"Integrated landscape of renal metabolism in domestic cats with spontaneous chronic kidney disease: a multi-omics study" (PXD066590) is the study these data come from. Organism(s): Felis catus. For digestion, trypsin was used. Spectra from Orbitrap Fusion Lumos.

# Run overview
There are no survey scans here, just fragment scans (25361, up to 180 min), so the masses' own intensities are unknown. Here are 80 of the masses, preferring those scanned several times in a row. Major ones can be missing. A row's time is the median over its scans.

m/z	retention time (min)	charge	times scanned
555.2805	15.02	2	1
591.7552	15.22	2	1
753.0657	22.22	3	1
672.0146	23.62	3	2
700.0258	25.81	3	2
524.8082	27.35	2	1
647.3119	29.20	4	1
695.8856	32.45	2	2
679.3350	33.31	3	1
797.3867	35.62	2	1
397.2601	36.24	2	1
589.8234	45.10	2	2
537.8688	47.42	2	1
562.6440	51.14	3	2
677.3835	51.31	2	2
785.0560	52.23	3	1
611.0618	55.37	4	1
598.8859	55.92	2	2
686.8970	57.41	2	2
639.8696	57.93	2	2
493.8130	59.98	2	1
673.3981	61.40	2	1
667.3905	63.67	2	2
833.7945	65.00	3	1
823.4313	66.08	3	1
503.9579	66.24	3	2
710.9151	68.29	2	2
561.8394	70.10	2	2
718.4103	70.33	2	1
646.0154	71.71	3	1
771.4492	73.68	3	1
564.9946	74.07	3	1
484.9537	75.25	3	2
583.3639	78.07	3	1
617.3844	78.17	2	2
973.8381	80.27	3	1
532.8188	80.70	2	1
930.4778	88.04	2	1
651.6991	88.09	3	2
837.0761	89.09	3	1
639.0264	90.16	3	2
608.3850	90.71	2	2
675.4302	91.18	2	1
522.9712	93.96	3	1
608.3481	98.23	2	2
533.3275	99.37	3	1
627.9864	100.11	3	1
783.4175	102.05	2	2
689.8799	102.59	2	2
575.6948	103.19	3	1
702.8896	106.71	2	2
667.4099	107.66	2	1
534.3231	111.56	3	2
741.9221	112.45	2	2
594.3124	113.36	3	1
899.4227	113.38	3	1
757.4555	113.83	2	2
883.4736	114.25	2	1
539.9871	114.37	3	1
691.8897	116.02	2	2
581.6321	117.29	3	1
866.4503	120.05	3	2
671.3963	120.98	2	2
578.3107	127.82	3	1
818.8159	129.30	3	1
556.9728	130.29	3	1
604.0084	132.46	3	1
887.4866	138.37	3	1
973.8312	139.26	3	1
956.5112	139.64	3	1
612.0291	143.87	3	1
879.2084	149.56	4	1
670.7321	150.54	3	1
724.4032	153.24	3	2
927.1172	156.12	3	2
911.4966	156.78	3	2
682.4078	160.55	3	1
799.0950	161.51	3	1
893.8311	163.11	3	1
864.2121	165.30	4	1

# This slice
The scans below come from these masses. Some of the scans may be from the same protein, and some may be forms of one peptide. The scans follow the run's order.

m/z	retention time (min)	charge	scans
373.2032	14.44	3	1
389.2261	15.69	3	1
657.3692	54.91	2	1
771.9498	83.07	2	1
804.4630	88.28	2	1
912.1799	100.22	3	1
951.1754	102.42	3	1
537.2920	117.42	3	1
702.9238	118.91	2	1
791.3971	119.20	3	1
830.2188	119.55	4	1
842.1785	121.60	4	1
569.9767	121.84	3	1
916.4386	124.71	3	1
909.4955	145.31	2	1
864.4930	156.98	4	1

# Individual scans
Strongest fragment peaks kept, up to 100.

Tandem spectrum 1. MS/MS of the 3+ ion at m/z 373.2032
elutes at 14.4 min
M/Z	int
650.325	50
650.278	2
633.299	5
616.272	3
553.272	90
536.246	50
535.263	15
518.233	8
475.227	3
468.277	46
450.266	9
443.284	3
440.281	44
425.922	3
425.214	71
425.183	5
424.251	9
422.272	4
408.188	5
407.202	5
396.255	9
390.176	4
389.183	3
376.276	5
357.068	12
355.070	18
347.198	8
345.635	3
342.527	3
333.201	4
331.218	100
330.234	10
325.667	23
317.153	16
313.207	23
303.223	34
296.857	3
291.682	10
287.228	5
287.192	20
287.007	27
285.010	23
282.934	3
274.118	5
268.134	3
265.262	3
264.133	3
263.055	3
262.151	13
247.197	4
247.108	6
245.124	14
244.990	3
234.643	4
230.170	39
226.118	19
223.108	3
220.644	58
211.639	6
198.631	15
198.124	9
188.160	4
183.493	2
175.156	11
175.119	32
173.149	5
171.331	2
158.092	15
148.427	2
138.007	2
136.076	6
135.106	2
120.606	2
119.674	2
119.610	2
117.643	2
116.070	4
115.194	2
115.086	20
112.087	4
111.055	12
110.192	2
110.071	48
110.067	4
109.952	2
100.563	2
Top hit: (tmt)-THPQYSR
Reliability: 99%
From: hexokinase (HK1, A0ABI7Y7U3)
What each peak is: 175.119 y1, 262.151 y2, 425.214 y3, 553.272 y4, 650.325 y5, 325.667 y5^2, 331.218 b1, 468.277 b2, 234.643 b2^2, 347.198 b4^2, 158.092 y1-NH3, 245.124 y2-NH3, 407.202 y3-H2O, 408.188 y3-NH3, 535.263 y4-H2O, 536.246 y4-NH3, 268.134 y4-H2O^2, 633.299 y5-NH3, 317.153 y5-NH3^2, 450.266 b2-H2O, 303.223 a1, 440.281 a2, 198.124 internal PQ-CO, 226.118 internal PQ, 389.183 internal PQY, 110.071 H immonium, 112.087 R-NH3 immonium, 136.076 Y immonium, 230.170 intact tag

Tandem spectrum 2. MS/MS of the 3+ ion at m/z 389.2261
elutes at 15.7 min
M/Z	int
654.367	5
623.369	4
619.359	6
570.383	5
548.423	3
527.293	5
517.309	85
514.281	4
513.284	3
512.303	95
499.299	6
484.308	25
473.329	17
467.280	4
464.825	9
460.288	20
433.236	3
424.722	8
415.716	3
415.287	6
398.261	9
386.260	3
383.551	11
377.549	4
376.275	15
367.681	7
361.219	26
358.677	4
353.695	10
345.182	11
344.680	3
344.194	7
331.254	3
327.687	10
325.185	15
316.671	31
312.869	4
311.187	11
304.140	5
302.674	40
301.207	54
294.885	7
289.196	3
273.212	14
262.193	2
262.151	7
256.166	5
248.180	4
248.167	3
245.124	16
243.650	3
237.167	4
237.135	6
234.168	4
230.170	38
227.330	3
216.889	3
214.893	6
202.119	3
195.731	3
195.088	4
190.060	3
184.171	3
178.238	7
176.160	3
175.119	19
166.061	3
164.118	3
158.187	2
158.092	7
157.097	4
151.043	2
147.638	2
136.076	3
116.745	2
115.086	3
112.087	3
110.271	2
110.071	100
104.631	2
Top hit: (tmt)-APNHGVVSR
Reliability: 99%
From: Lactotransferrin (LTF, A0ABI7ZH21)
What each peak is: 175.119 y1, 262.151 y2, 361.219 y3, 460.288 y4, 517.309 y5, 654.367 y6, 327.687 y6^2, 433.236 y8^2, 301.207 b1, 398.261 b2, 512.303 b3, 325.185 b4^2, 353.695 b5^2, 158.092 y1-NH3, 245.124 y2-NH3, 344.194 y3-NH3, 499.299 y5-H2O, 424.722 y8-NH3^2, 316.671 b4-NH3^2, 345.182 b5-NH3^2, 273.212 a1, 484.308 a3, 383.551 p-NH3^3, 157.097 internal GV, 195.088 internal HG, 256.166 internal GVV, 110.071 H immonium, 112.087 R-NH3 immonium, 230.170 intact tag

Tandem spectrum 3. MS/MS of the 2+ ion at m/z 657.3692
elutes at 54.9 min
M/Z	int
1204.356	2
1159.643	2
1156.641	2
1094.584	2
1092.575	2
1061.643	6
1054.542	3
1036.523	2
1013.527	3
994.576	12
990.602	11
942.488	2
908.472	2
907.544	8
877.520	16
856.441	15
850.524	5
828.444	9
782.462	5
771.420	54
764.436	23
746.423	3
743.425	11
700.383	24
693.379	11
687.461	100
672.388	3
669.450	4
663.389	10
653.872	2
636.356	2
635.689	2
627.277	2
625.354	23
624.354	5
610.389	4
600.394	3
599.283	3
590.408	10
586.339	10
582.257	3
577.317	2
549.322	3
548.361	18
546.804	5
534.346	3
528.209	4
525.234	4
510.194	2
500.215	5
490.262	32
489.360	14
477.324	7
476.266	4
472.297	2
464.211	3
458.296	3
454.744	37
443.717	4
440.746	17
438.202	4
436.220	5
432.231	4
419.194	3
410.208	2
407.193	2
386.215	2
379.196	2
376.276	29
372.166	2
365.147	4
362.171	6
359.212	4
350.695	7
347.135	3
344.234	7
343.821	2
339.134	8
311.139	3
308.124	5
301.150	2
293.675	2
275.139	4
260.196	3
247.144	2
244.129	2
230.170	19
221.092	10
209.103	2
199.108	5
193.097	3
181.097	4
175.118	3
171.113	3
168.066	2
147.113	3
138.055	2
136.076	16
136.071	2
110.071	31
Top hit: YGVSGYPTLK(tmt)
Reliability: 99%
From: Protein disulfide-isomerase (PDIA3, A0ABI8ACP4)
What each peak is: 376.276 y1, 489.360 y2, 590.408 y3, 687.461 y4, 850.524 y5, 907.544 y6, 994.576 y7, 221.092 b2, 407.193 b4, 464.211 b5, 627.277 b6, 669.450 y4-H2O, 193.097 a2, 379.196 a4, 436.220 a5, 599.283 a6, 244.129 internal GVS, 301.150 internal GVSG, 308.124 internal SGY, 362.171 internal YPT, 419.194 internal GYPT, 136.076 Y immonium, 230.170 intact tag

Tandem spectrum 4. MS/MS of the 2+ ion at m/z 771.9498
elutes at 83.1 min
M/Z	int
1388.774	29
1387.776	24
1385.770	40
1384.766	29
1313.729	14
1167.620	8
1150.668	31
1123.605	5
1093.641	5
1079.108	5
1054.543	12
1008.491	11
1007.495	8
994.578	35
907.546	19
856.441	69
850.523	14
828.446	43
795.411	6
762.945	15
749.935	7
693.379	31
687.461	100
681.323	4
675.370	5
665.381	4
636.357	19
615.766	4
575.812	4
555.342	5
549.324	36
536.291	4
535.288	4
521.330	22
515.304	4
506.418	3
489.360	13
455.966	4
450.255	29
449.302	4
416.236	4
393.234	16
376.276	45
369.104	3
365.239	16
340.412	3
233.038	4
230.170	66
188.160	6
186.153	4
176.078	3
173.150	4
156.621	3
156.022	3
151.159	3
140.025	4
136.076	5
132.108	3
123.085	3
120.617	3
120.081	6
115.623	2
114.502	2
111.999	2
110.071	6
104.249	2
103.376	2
Against scan 3, the neutral mass is about 229.16 Da heavier. Shared peaks include that scan's y1, y2, y4, y5, y6 and y7. Moved by the same mass: scan 3's b2 to 450.255, b4 to 636.357, b5 to 693.379, b6 to 856.441.
Top hit: (tmt)-YGVSGYPTLK(tmt)
Reliability: 99%
From: Protein disulfide-isomerase (PDIA3, A0ABI8ACP4)
What each peak is: 376.276 y1, 489.360 y2, 687.461 y4, 850.523 y5, 907.546 y6, 994.578 y7, 1093.641 y8, 1150.668 y9, 393.234 b1, 450.255 b2, 549.324 b3, 636.357 b4, 693.379 b5, 856.441 b6, 1054.543 b8, 1167.620 b9, 675.370 b5-H2O, 365.239 a1, 521.330 a3, 665.381 a5, 828.446 a6, 762.945 p-H2O^2, 136.076 Y immonium, 230.170 intact tag

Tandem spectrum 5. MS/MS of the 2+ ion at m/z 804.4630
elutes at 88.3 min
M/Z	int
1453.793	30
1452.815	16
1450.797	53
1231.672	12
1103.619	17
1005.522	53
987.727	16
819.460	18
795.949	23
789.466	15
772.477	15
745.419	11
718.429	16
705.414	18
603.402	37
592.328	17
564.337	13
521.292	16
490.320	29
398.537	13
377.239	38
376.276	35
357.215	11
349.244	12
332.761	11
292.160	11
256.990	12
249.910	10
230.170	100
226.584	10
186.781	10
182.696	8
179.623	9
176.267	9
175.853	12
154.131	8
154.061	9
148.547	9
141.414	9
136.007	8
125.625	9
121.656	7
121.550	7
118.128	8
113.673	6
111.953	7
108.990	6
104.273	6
Top hit: (tmt)-FQSLNADINK(tmt)
Reliability: 99%
From: Serpin domain-containing protein (SERPINB1, A0ABI7ZJH1)
What each peak is: 376.276 y1, 490.320 y2, 603.402 y3, 718.429 y4, 789.466 y5, 1103.619 y8, 377.239 b1, 592.328 b3, 705.414 b4, 819.460 b5, 1005.522 b7, 349.244 a1, 564.337 a3, 795.949 p-NH3^2, 230.170 intact tag

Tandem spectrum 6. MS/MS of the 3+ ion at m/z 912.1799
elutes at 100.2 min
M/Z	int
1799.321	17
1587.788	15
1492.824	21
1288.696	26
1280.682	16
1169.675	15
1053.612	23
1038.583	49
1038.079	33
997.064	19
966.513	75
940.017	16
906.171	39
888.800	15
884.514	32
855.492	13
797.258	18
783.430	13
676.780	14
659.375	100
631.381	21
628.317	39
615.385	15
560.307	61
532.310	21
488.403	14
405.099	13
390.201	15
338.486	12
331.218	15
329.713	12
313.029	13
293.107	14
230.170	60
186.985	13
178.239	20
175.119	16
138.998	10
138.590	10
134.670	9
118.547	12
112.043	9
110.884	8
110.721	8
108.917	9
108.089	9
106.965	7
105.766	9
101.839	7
Top hit: (tmt)-C(cam)GLVPVLAENQK(tmt)PQIPNNER
Reliability: 75%
From: Lactotransferrin (LTF, A0ABI7ZH21), if the peptide is right
What each peak is: 175.119 y1, 390.201 b1, 560.307 b3, 659.375 b4, 855.492 b6, 884.514 b12^2, 997.064 b14^2, 1053.612 b15^2, 532.310 a3, 631.381 a4, 906.171 p-H2O^3, 230.170 intact tag

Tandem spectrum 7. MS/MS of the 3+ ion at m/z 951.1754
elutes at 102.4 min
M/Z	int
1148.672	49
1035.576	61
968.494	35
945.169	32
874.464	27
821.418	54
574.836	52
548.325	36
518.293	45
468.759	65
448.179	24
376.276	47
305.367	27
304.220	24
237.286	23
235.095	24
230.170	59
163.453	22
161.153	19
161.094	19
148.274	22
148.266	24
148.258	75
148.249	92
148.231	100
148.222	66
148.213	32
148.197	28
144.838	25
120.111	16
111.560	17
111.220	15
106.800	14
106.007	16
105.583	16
Top hit: (tmt)-AQHLEQVLLQQQTHFGTN(deam)GDK(tmt)
Reliability: 50%
From: Lactotransferrin (LTF, A0ABI7ZH21), if the peptide is right
What each peak is: 376.276 y1, 548.325 y3, 821.418 y6, 968.494 y7, 468.759 b6^2, 1035.576 b7, 518.293 b7^2, 1148.672 b8, 574.836 b8^2, 945.169 p-H2O^3, 230.170 intact tag

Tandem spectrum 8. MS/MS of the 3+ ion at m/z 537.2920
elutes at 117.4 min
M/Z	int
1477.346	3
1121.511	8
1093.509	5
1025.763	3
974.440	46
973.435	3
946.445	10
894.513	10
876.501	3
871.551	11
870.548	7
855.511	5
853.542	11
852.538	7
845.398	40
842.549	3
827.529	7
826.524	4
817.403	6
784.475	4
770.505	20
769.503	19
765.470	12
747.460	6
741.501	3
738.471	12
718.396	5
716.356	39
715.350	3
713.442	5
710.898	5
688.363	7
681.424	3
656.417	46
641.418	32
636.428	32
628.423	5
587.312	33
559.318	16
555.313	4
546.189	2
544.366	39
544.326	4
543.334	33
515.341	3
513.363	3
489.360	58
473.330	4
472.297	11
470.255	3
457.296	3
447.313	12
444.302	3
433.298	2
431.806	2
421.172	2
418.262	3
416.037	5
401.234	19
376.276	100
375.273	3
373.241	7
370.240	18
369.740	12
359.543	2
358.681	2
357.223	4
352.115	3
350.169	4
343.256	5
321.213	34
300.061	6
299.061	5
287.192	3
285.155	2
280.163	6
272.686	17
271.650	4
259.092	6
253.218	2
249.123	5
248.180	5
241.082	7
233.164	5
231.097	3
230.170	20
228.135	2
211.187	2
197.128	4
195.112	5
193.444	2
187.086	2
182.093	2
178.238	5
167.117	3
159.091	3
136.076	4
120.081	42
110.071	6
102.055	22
Top hit: (tmt)-GNWEEEFIK(tmt)
Reliability: 99%
From: Serpin domain-containing protein (SERPINB1, A0ABI7ZJH1)
What each peak is: 376.276 y1, 489.360 y2, 636.428 y3, 765.470 y4, 894.513 y5, 287.192 b1, 401.234 b2, 587.312 b3, 716.356 b4, 845.398 b5, 974.440 b6, 1121.511 b7, 747.460 y4-H2O, 876.501 y5-H2O, 373.241 a2, 559.318 a3, 688.363 a4, 817.403 a5, 946.445 a6, 1093.509 a7, 231.097 internal EE-CO, 241.082 internal EE-H2O, 259.092 internal EE, 102.055 E immonium, 120.081 F immonium, 159.091 W immonium, 230.170 intact tag
Likely interfering peptide: (tmt)-LEAIITPPPAK(tmt) [z=3] - 447.313 y2, 472.297 b2, 543.334 b3, 544.366 y3, 641.418 y4, 656.417 b4, 738.471 y5, 769.503 b5, 870.548 b6

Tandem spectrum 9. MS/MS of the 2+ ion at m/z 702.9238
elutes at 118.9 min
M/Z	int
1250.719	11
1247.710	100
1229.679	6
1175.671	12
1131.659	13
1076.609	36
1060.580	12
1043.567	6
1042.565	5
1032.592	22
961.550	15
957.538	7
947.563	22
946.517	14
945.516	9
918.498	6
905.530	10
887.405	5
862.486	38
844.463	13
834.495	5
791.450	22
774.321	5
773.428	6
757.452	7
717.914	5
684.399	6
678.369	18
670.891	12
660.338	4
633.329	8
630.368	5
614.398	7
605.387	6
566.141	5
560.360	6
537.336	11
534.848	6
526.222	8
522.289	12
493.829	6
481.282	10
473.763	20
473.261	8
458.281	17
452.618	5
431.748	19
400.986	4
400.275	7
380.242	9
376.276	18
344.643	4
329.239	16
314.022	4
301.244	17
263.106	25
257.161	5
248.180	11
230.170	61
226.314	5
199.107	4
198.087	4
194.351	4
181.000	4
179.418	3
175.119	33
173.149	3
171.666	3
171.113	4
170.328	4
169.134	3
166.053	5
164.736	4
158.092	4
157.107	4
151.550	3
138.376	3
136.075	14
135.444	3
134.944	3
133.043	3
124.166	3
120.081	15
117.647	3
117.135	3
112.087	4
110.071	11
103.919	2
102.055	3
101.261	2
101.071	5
Top hit: (tmt)-VEGYLAVAVVR
Reliability: 99%
From: Lactotransferrin (LTF, A0ABI7ZH21)
What each peak is: 175.119 y1, 614.398 y6, 947.563 y9, 1076.609 y10, 329.239 b1, 458.281 b2, 678.369 b4, 791.450 b5, 862.486 b6, 961.550 b7, 1032.592 b8, 1131.659 b9, 157.107 y1-H2O, 158.092 y1-NH3, 257.161 y2-NH3, 301.244 a1, 834.495 a6, 102.055 E immonium, 112.087 R-NH3 immonium, 136.075 Y immonium, 230.170 intact tag

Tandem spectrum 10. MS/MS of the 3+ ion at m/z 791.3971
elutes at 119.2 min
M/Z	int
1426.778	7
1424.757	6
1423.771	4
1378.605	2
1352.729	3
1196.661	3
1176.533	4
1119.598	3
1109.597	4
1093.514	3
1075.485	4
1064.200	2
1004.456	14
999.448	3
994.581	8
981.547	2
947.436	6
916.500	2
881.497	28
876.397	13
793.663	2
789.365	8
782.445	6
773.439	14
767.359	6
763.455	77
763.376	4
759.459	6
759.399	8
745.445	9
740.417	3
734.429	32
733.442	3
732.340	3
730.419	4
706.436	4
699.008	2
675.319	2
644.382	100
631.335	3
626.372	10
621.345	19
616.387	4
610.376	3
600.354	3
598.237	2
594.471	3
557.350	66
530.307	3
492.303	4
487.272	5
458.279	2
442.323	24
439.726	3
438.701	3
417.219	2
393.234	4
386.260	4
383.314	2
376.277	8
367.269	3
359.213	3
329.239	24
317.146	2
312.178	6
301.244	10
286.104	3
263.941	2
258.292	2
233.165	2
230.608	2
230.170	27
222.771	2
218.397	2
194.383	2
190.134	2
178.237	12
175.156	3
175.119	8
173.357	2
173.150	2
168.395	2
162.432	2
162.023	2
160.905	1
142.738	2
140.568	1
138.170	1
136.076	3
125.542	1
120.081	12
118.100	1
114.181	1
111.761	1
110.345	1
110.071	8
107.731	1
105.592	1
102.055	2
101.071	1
Top hit: (tmt)-YVELFLN(deam)STAGASGGAYEHR
Reliability: 95%
From: RRM domain-containing protein (HNRNPH1, A0ABI7ZRR1)
What each peak is: 175.119 y1, 312.178 y2, 675.319 y5, 732.340 y6, 789.365 y7, 876.397 y8, 438.701 y8^2, 947.436 y9, 1004.456 y10, 1075.485 y11, 1176.533 y12, 1378.605 y14, 393.234 b1, 492.303 b2, 621.345 b3, 734.429 b4, 881.497 b5, 994.581 b6, 1109.597 b7, 706.436 a4, 317.146 internal STAG, 102.055 E immonium, 110.071 H immonium, 120.081 F immonium, 136.076 Y immonium, 230.170 intact tag

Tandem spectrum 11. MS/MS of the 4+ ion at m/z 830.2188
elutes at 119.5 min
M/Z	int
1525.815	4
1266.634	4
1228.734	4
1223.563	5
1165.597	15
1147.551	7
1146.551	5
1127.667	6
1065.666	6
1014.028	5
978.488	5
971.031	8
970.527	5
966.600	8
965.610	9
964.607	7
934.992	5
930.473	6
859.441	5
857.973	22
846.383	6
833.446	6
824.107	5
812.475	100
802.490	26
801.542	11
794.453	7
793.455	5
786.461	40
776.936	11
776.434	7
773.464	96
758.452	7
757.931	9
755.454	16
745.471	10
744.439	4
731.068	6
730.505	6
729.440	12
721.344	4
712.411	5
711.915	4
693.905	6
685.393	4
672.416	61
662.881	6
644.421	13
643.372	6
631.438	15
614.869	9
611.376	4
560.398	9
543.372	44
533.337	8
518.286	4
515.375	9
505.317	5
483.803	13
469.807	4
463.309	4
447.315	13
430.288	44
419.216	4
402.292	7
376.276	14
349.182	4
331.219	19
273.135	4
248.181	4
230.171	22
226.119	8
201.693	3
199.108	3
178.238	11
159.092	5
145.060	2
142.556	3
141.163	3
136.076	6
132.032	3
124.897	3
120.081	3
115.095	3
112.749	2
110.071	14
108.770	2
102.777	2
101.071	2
Top hit: (tmt)-LRPVAAEVYGTQAEPQIHYYAVAIAK(tmt) with an M+1 precursor
Reliability: 99%
From: Lactotransferrin (LTF, A0ABI7ZH21)
What each peak is: 376.276 y1, 447.315 y2, 560.398 y3, 631.438 y4, 730.505 y5, 801.542 y6, 964.607 y7, 1127.667 y8, 966.600 b7, 483.803 b7^2, 1065.666 b8, 533.337 b8^2, 1228.734 b9, 614.869 b9^2, 643.372 b10^2, 693.905 b11^2, 757.931 b12^2, 793.455 b13^2, 857.973 b14^2, 970.527 b16^2, 430.288 y2-NH3, 543.372 y3-NH3, 685.393 b11-NH3^2, 101.071 Q immonium, 110.071 H immonium, 136.076 Y immonium, 230.171 intact tag, 965.610 y7 M+1, 971.031 b16^2 M+1

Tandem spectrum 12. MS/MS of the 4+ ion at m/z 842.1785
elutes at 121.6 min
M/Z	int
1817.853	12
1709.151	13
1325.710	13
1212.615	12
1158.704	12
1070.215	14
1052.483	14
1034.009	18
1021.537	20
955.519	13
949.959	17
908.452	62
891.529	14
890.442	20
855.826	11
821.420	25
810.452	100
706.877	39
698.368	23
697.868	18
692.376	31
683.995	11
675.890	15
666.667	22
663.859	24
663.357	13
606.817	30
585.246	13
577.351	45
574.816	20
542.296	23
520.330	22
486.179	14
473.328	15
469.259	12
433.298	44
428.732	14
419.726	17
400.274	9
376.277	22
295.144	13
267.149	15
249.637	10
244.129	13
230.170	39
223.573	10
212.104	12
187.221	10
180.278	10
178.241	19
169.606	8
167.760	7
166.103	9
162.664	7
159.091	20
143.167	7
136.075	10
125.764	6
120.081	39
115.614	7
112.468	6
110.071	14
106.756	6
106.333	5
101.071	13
Top hit: (tmt)-IM(ox)HQTVQELSPNC(cam)NVSFLLSEDGSGK(tmt) with an M+1 precursor
Reliability: 90%
From: hexokinase (HK1, A0ABI7Y7U3)
What each peak is: 376.277 y1, 433.298 y2, 520.330 y3, 577.351 y4, 692.376 y5, 821.420 y6, 908.452 y7, 1021.537 y8, 428.732 b5^2, 955.519 b6, 542.296 b7^2, 1212.615 b8, 606.817 b8^2, 1325.710 b9, 663.357 b9^2, 706.877 b10^2, 890.442 y7-H2O, 419.726 b5-H2O^2, 891.529 b6-CH4SO, 469.259 b6-H2O^2, 697.868 b10-H2O^2, 698.368 b10-NH3^2, 212.104 internal PN, 486.179 internal PNC(cam)N, 585.246 internal PNC(cam)NV, 101.071 Q immonium, 110.071 H immonium, 120.081 F immonium, 230.170 intact tag, 663.859 b9^2 M+1

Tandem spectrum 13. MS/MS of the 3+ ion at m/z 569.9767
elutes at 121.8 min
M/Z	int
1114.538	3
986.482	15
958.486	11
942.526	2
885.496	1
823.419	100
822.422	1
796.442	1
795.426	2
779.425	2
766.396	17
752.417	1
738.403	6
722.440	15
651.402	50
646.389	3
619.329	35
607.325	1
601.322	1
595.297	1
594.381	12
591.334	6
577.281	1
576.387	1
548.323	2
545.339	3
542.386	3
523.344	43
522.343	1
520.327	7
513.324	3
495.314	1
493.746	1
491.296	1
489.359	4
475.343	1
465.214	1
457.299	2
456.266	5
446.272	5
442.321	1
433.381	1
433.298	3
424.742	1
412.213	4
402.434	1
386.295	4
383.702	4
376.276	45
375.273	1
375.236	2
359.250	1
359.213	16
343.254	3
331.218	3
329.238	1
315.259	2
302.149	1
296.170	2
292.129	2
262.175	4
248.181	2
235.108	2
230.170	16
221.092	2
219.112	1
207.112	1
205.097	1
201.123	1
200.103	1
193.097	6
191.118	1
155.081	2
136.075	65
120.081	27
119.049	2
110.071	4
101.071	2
Top hit: (tmt)-EPYFGYAGAFK(tmt)
Reliability: 99%
From: Lactotransferrin (LTF, A0ABI7ZH21)
What each peak is: 376.276 y1, 523.344 y2, 262.175 y2^2, 594.381 y3, 651.402 y4, 722.440 y5, 885.496 y6, 942.526 y7, 359.213 b1, 456.266 b2, 619.329 b3, 766.396 b4, 823.419 b5, 986.482 b6, 1114.538 b8, 359.250 y1-NH3, 601.322 b3-H2O, 331.218 a1, 591.334 a3, 738.403 a4, 795.426 a5, 958.486 a6, 191.118 internal AF-CO, 193.097 internal GY-CO, 200.103 internal AGA, 205.097 internal FG, 207.112 internal YA-CO, 219.112 internal AF, 221.092 internal GY, 235.108 internal YA, 292.129 internal GYA, 465.214 internal PYFG, 120.081 F immonium, 136.075 Y immonium, 230.170 intact tag

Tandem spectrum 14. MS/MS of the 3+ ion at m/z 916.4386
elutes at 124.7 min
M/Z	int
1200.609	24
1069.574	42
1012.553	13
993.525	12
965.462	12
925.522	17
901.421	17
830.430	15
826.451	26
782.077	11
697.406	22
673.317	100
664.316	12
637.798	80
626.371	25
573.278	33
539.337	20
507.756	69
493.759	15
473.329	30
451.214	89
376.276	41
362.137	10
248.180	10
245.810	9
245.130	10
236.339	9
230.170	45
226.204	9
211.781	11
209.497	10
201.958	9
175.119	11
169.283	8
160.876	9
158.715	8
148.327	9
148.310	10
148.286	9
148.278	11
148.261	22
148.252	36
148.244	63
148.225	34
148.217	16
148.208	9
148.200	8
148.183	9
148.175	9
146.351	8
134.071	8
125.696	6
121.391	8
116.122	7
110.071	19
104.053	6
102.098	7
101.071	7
Top hit: (tmt)-GSSHSTDLMEAMAMGSVEASYK(tmt)
Reliability: 99%
From: Pyruvate kinase PKM (PKM, P11979)
What each peak is: 376.276 y1, 539.337 y2, 626.371 y3, 697.406 y4, 826.451 y5, 925.522 y6, 1012.553 y7, 1069.574 y8, 1200.609 y9, 901.421 b7, 451.214 b7^2, 507.756 b8^2, 573.278 b9^2, 637.798 b10^2, 673.317 b11^2, 664.316 b11-H2O^2, 245.130 internal LM, 104.053 M immonium, 110.071 H immonium, 230.170 intact tag

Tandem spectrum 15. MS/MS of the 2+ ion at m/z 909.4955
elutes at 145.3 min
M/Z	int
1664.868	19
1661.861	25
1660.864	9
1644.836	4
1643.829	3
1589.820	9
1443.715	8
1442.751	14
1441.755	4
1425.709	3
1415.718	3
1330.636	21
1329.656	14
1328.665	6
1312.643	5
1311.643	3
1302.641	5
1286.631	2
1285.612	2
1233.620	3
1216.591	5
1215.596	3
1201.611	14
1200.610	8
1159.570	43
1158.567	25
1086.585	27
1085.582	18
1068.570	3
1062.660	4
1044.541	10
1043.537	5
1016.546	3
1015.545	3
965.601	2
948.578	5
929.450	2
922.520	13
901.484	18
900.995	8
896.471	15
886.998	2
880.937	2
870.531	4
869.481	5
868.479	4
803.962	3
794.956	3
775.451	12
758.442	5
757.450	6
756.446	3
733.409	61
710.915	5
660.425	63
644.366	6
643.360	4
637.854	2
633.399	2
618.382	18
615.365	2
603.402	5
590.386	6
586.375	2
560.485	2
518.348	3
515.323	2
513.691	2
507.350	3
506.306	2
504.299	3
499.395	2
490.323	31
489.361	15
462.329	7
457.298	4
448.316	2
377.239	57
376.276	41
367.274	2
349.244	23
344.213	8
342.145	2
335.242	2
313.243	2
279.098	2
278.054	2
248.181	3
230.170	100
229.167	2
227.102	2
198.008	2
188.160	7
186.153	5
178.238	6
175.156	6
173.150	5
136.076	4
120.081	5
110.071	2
Top hit: (tmt)-FLQDYFDGNLK(tmt)
Reliability: 99%
From: Protein disulfide-isomerase (PDIA3, A0ABI8ACP4)
What each peak is: 376.276 y1, 489.361 y2, 603.402 y3, 660.425 y4, 775.451 y5, 922.520 y6, 1085.582 y7, 1200.610 y8, 1328.665 y9, 1441.755 y10, 377.239 b1, 490.323 b2, 618.382 b3, 733.409 b4, 896.471 b5, 1043.537 b6, 1158.567 b7, 1215.596 b8, 586.375 y3-NH3, 349.244 a1, 462.329 a2, 590.386 a3, 868.479 a5, 1015.545 a6, 279.098 internal DY, 120.081 F immonium, 136.076 Y immonium, 230.170 intact tag, 869.481 a5 M+1, 1016.546 a6 M+1, 1216.591 b8 M+1

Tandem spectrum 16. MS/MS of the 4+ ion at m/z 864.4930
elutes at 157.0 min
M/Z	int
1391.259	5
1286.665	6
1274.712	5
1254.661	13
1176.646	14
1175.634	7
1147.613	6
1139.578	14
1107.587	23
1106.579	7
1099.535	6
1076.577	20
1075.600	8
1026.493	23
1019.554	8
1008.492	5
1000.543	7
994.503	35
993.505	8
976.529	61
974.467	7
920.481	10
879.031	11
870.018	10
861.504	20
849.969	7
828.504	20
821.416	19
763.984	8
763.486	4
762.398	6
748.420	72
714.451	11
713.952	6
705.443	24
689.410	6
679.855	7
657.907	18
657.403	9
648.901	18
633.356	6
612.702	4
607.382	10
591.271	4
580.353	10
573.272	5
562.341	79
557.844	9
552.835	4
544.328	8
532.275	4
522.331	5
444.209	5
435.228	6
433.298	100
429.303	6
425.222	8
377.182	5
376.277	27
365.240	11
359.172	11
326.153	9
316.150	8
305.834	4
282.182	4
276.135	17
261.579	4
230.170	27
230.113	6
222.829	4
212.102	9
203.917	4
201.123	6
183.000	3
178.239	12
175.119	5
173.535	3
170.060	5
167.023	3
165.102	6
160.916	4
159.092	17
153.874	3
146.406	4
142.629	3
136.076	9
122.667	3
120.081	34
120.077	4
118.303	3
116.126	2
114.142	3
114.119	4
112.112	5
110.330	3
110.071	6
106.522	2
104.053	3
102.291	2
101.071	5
Top hit: (tmt)-K(tmt)EVVEAVTIVETPPMVVVGVVGYVETPR
Reliability: 99%
From: Large ribosomal subunit protein uL3 (RPL3, A0ABI7YCV3)
What each peak is: 175.119 y1, 821.416 y7, 920.481 y8, 1019.554 y9, 1076.577 y10, 1175.634 y11, 1274.712 y12, 849.969 y16^2, 522.331 b5^2, 557.844 b6^2, 607.382 b7^2, 657.907 b8^2, 714.451 b9^2, 763.984 b10^2, 828.504 b11^2, 879.031 b12^2, 648.901 b8-H2O^2, 705.443 b9-H2O^2, 870.018 b12-H2O^2, 326.153 internal PPM, 425.222 internal PPMV, 104.053 M immonium, 136.076 Y immonium, 230.170 intact tag

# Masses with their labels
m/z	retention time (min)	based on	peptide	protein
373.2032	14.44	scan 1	(tmt)-THPQYSR	HK1
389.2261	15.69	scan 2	(tmt)-APNHGVVSR	LTF
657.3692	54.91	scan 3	YGVSGYPTLK(tmt)	PDIA3
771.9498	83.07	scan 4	(tmt)-YGVSGYPTLK(tmt)	PDIA3
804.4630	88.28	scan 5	(tmt)-FQSLNADINK(tmt)	SERPINB1
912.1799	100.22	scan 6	(tmt)-C(cam)GLVPVLAENQK(tmt)PQIPNNER (uncertain)	LTF, if the peptide is right
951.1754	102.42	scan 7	(tmt)-AQHLEQVLLQQQTHFGTN(deam)GDK(tmt) (uncertain)	LTF, if the peptide is right
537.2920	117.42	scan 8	(tmt)-GNWEEEFIK(tmt)	SERPINB1
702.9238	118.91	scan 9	(tmt)-VEGYLAVAVVR	LTF
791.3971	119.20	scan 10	(tmt)-YVELFLN(deam)STAGASGGAYEHR	HNRNPH1
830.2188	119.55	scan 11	(tmt)-LRPVAAEVYGTQAEPQIHYYAVAIAK(tmt) with an M+1 precursor	LTF
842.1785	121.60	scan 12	(tmt)-IM(ox)HQTVQELSPNC(cam)NVSFLLSEDGSGK(tmt) with an M+1 precursor	HK1
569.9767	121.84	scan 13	(tmt)-EPYFGYAGAFK(tmt)	LTF
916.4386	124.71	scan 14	(tmt)-GSSHSTDLMEAMAMGSVEASYK(tmt)	PKM
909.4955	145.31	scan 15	(tmt)-FLQDYFDGNLK(tmt)	PDIA3
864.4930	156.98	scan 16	(tmt)-K(tmt)EVVEAVTIVETPPMVVVGVVGYVETPR	RPL3

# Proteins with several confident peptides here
- Scans 1 and 12: 2 peptides of hexokinase (HK1, A0ABI7Y7U3). These scans cover residues 558-564 and 1013-1038 of its 1056 residues.
- Scans 2, 9, 11 and 13: 4 peptides of Lactotransferrin (LTF, A0ABI7ZH21). These scans cover residues 93-118, 206-216, 449-459 and 611-619 of its 708 residues. Scans 6 and 7 may belong here too.
- Scans 3, 4 and 15: 2 peptides of Protein disulfide-isomerase (PDIA3, A0ABI8ACP4). These scans cover residues 95-104 and 352-362 of its 505 residues.
- Scans 5 and 8: 2 peptides of Serpin domain-containing protein (SERPINB1, A0ABI7ZJH1). These scans cover residues 146-155 and 245-253 of its 469 residues.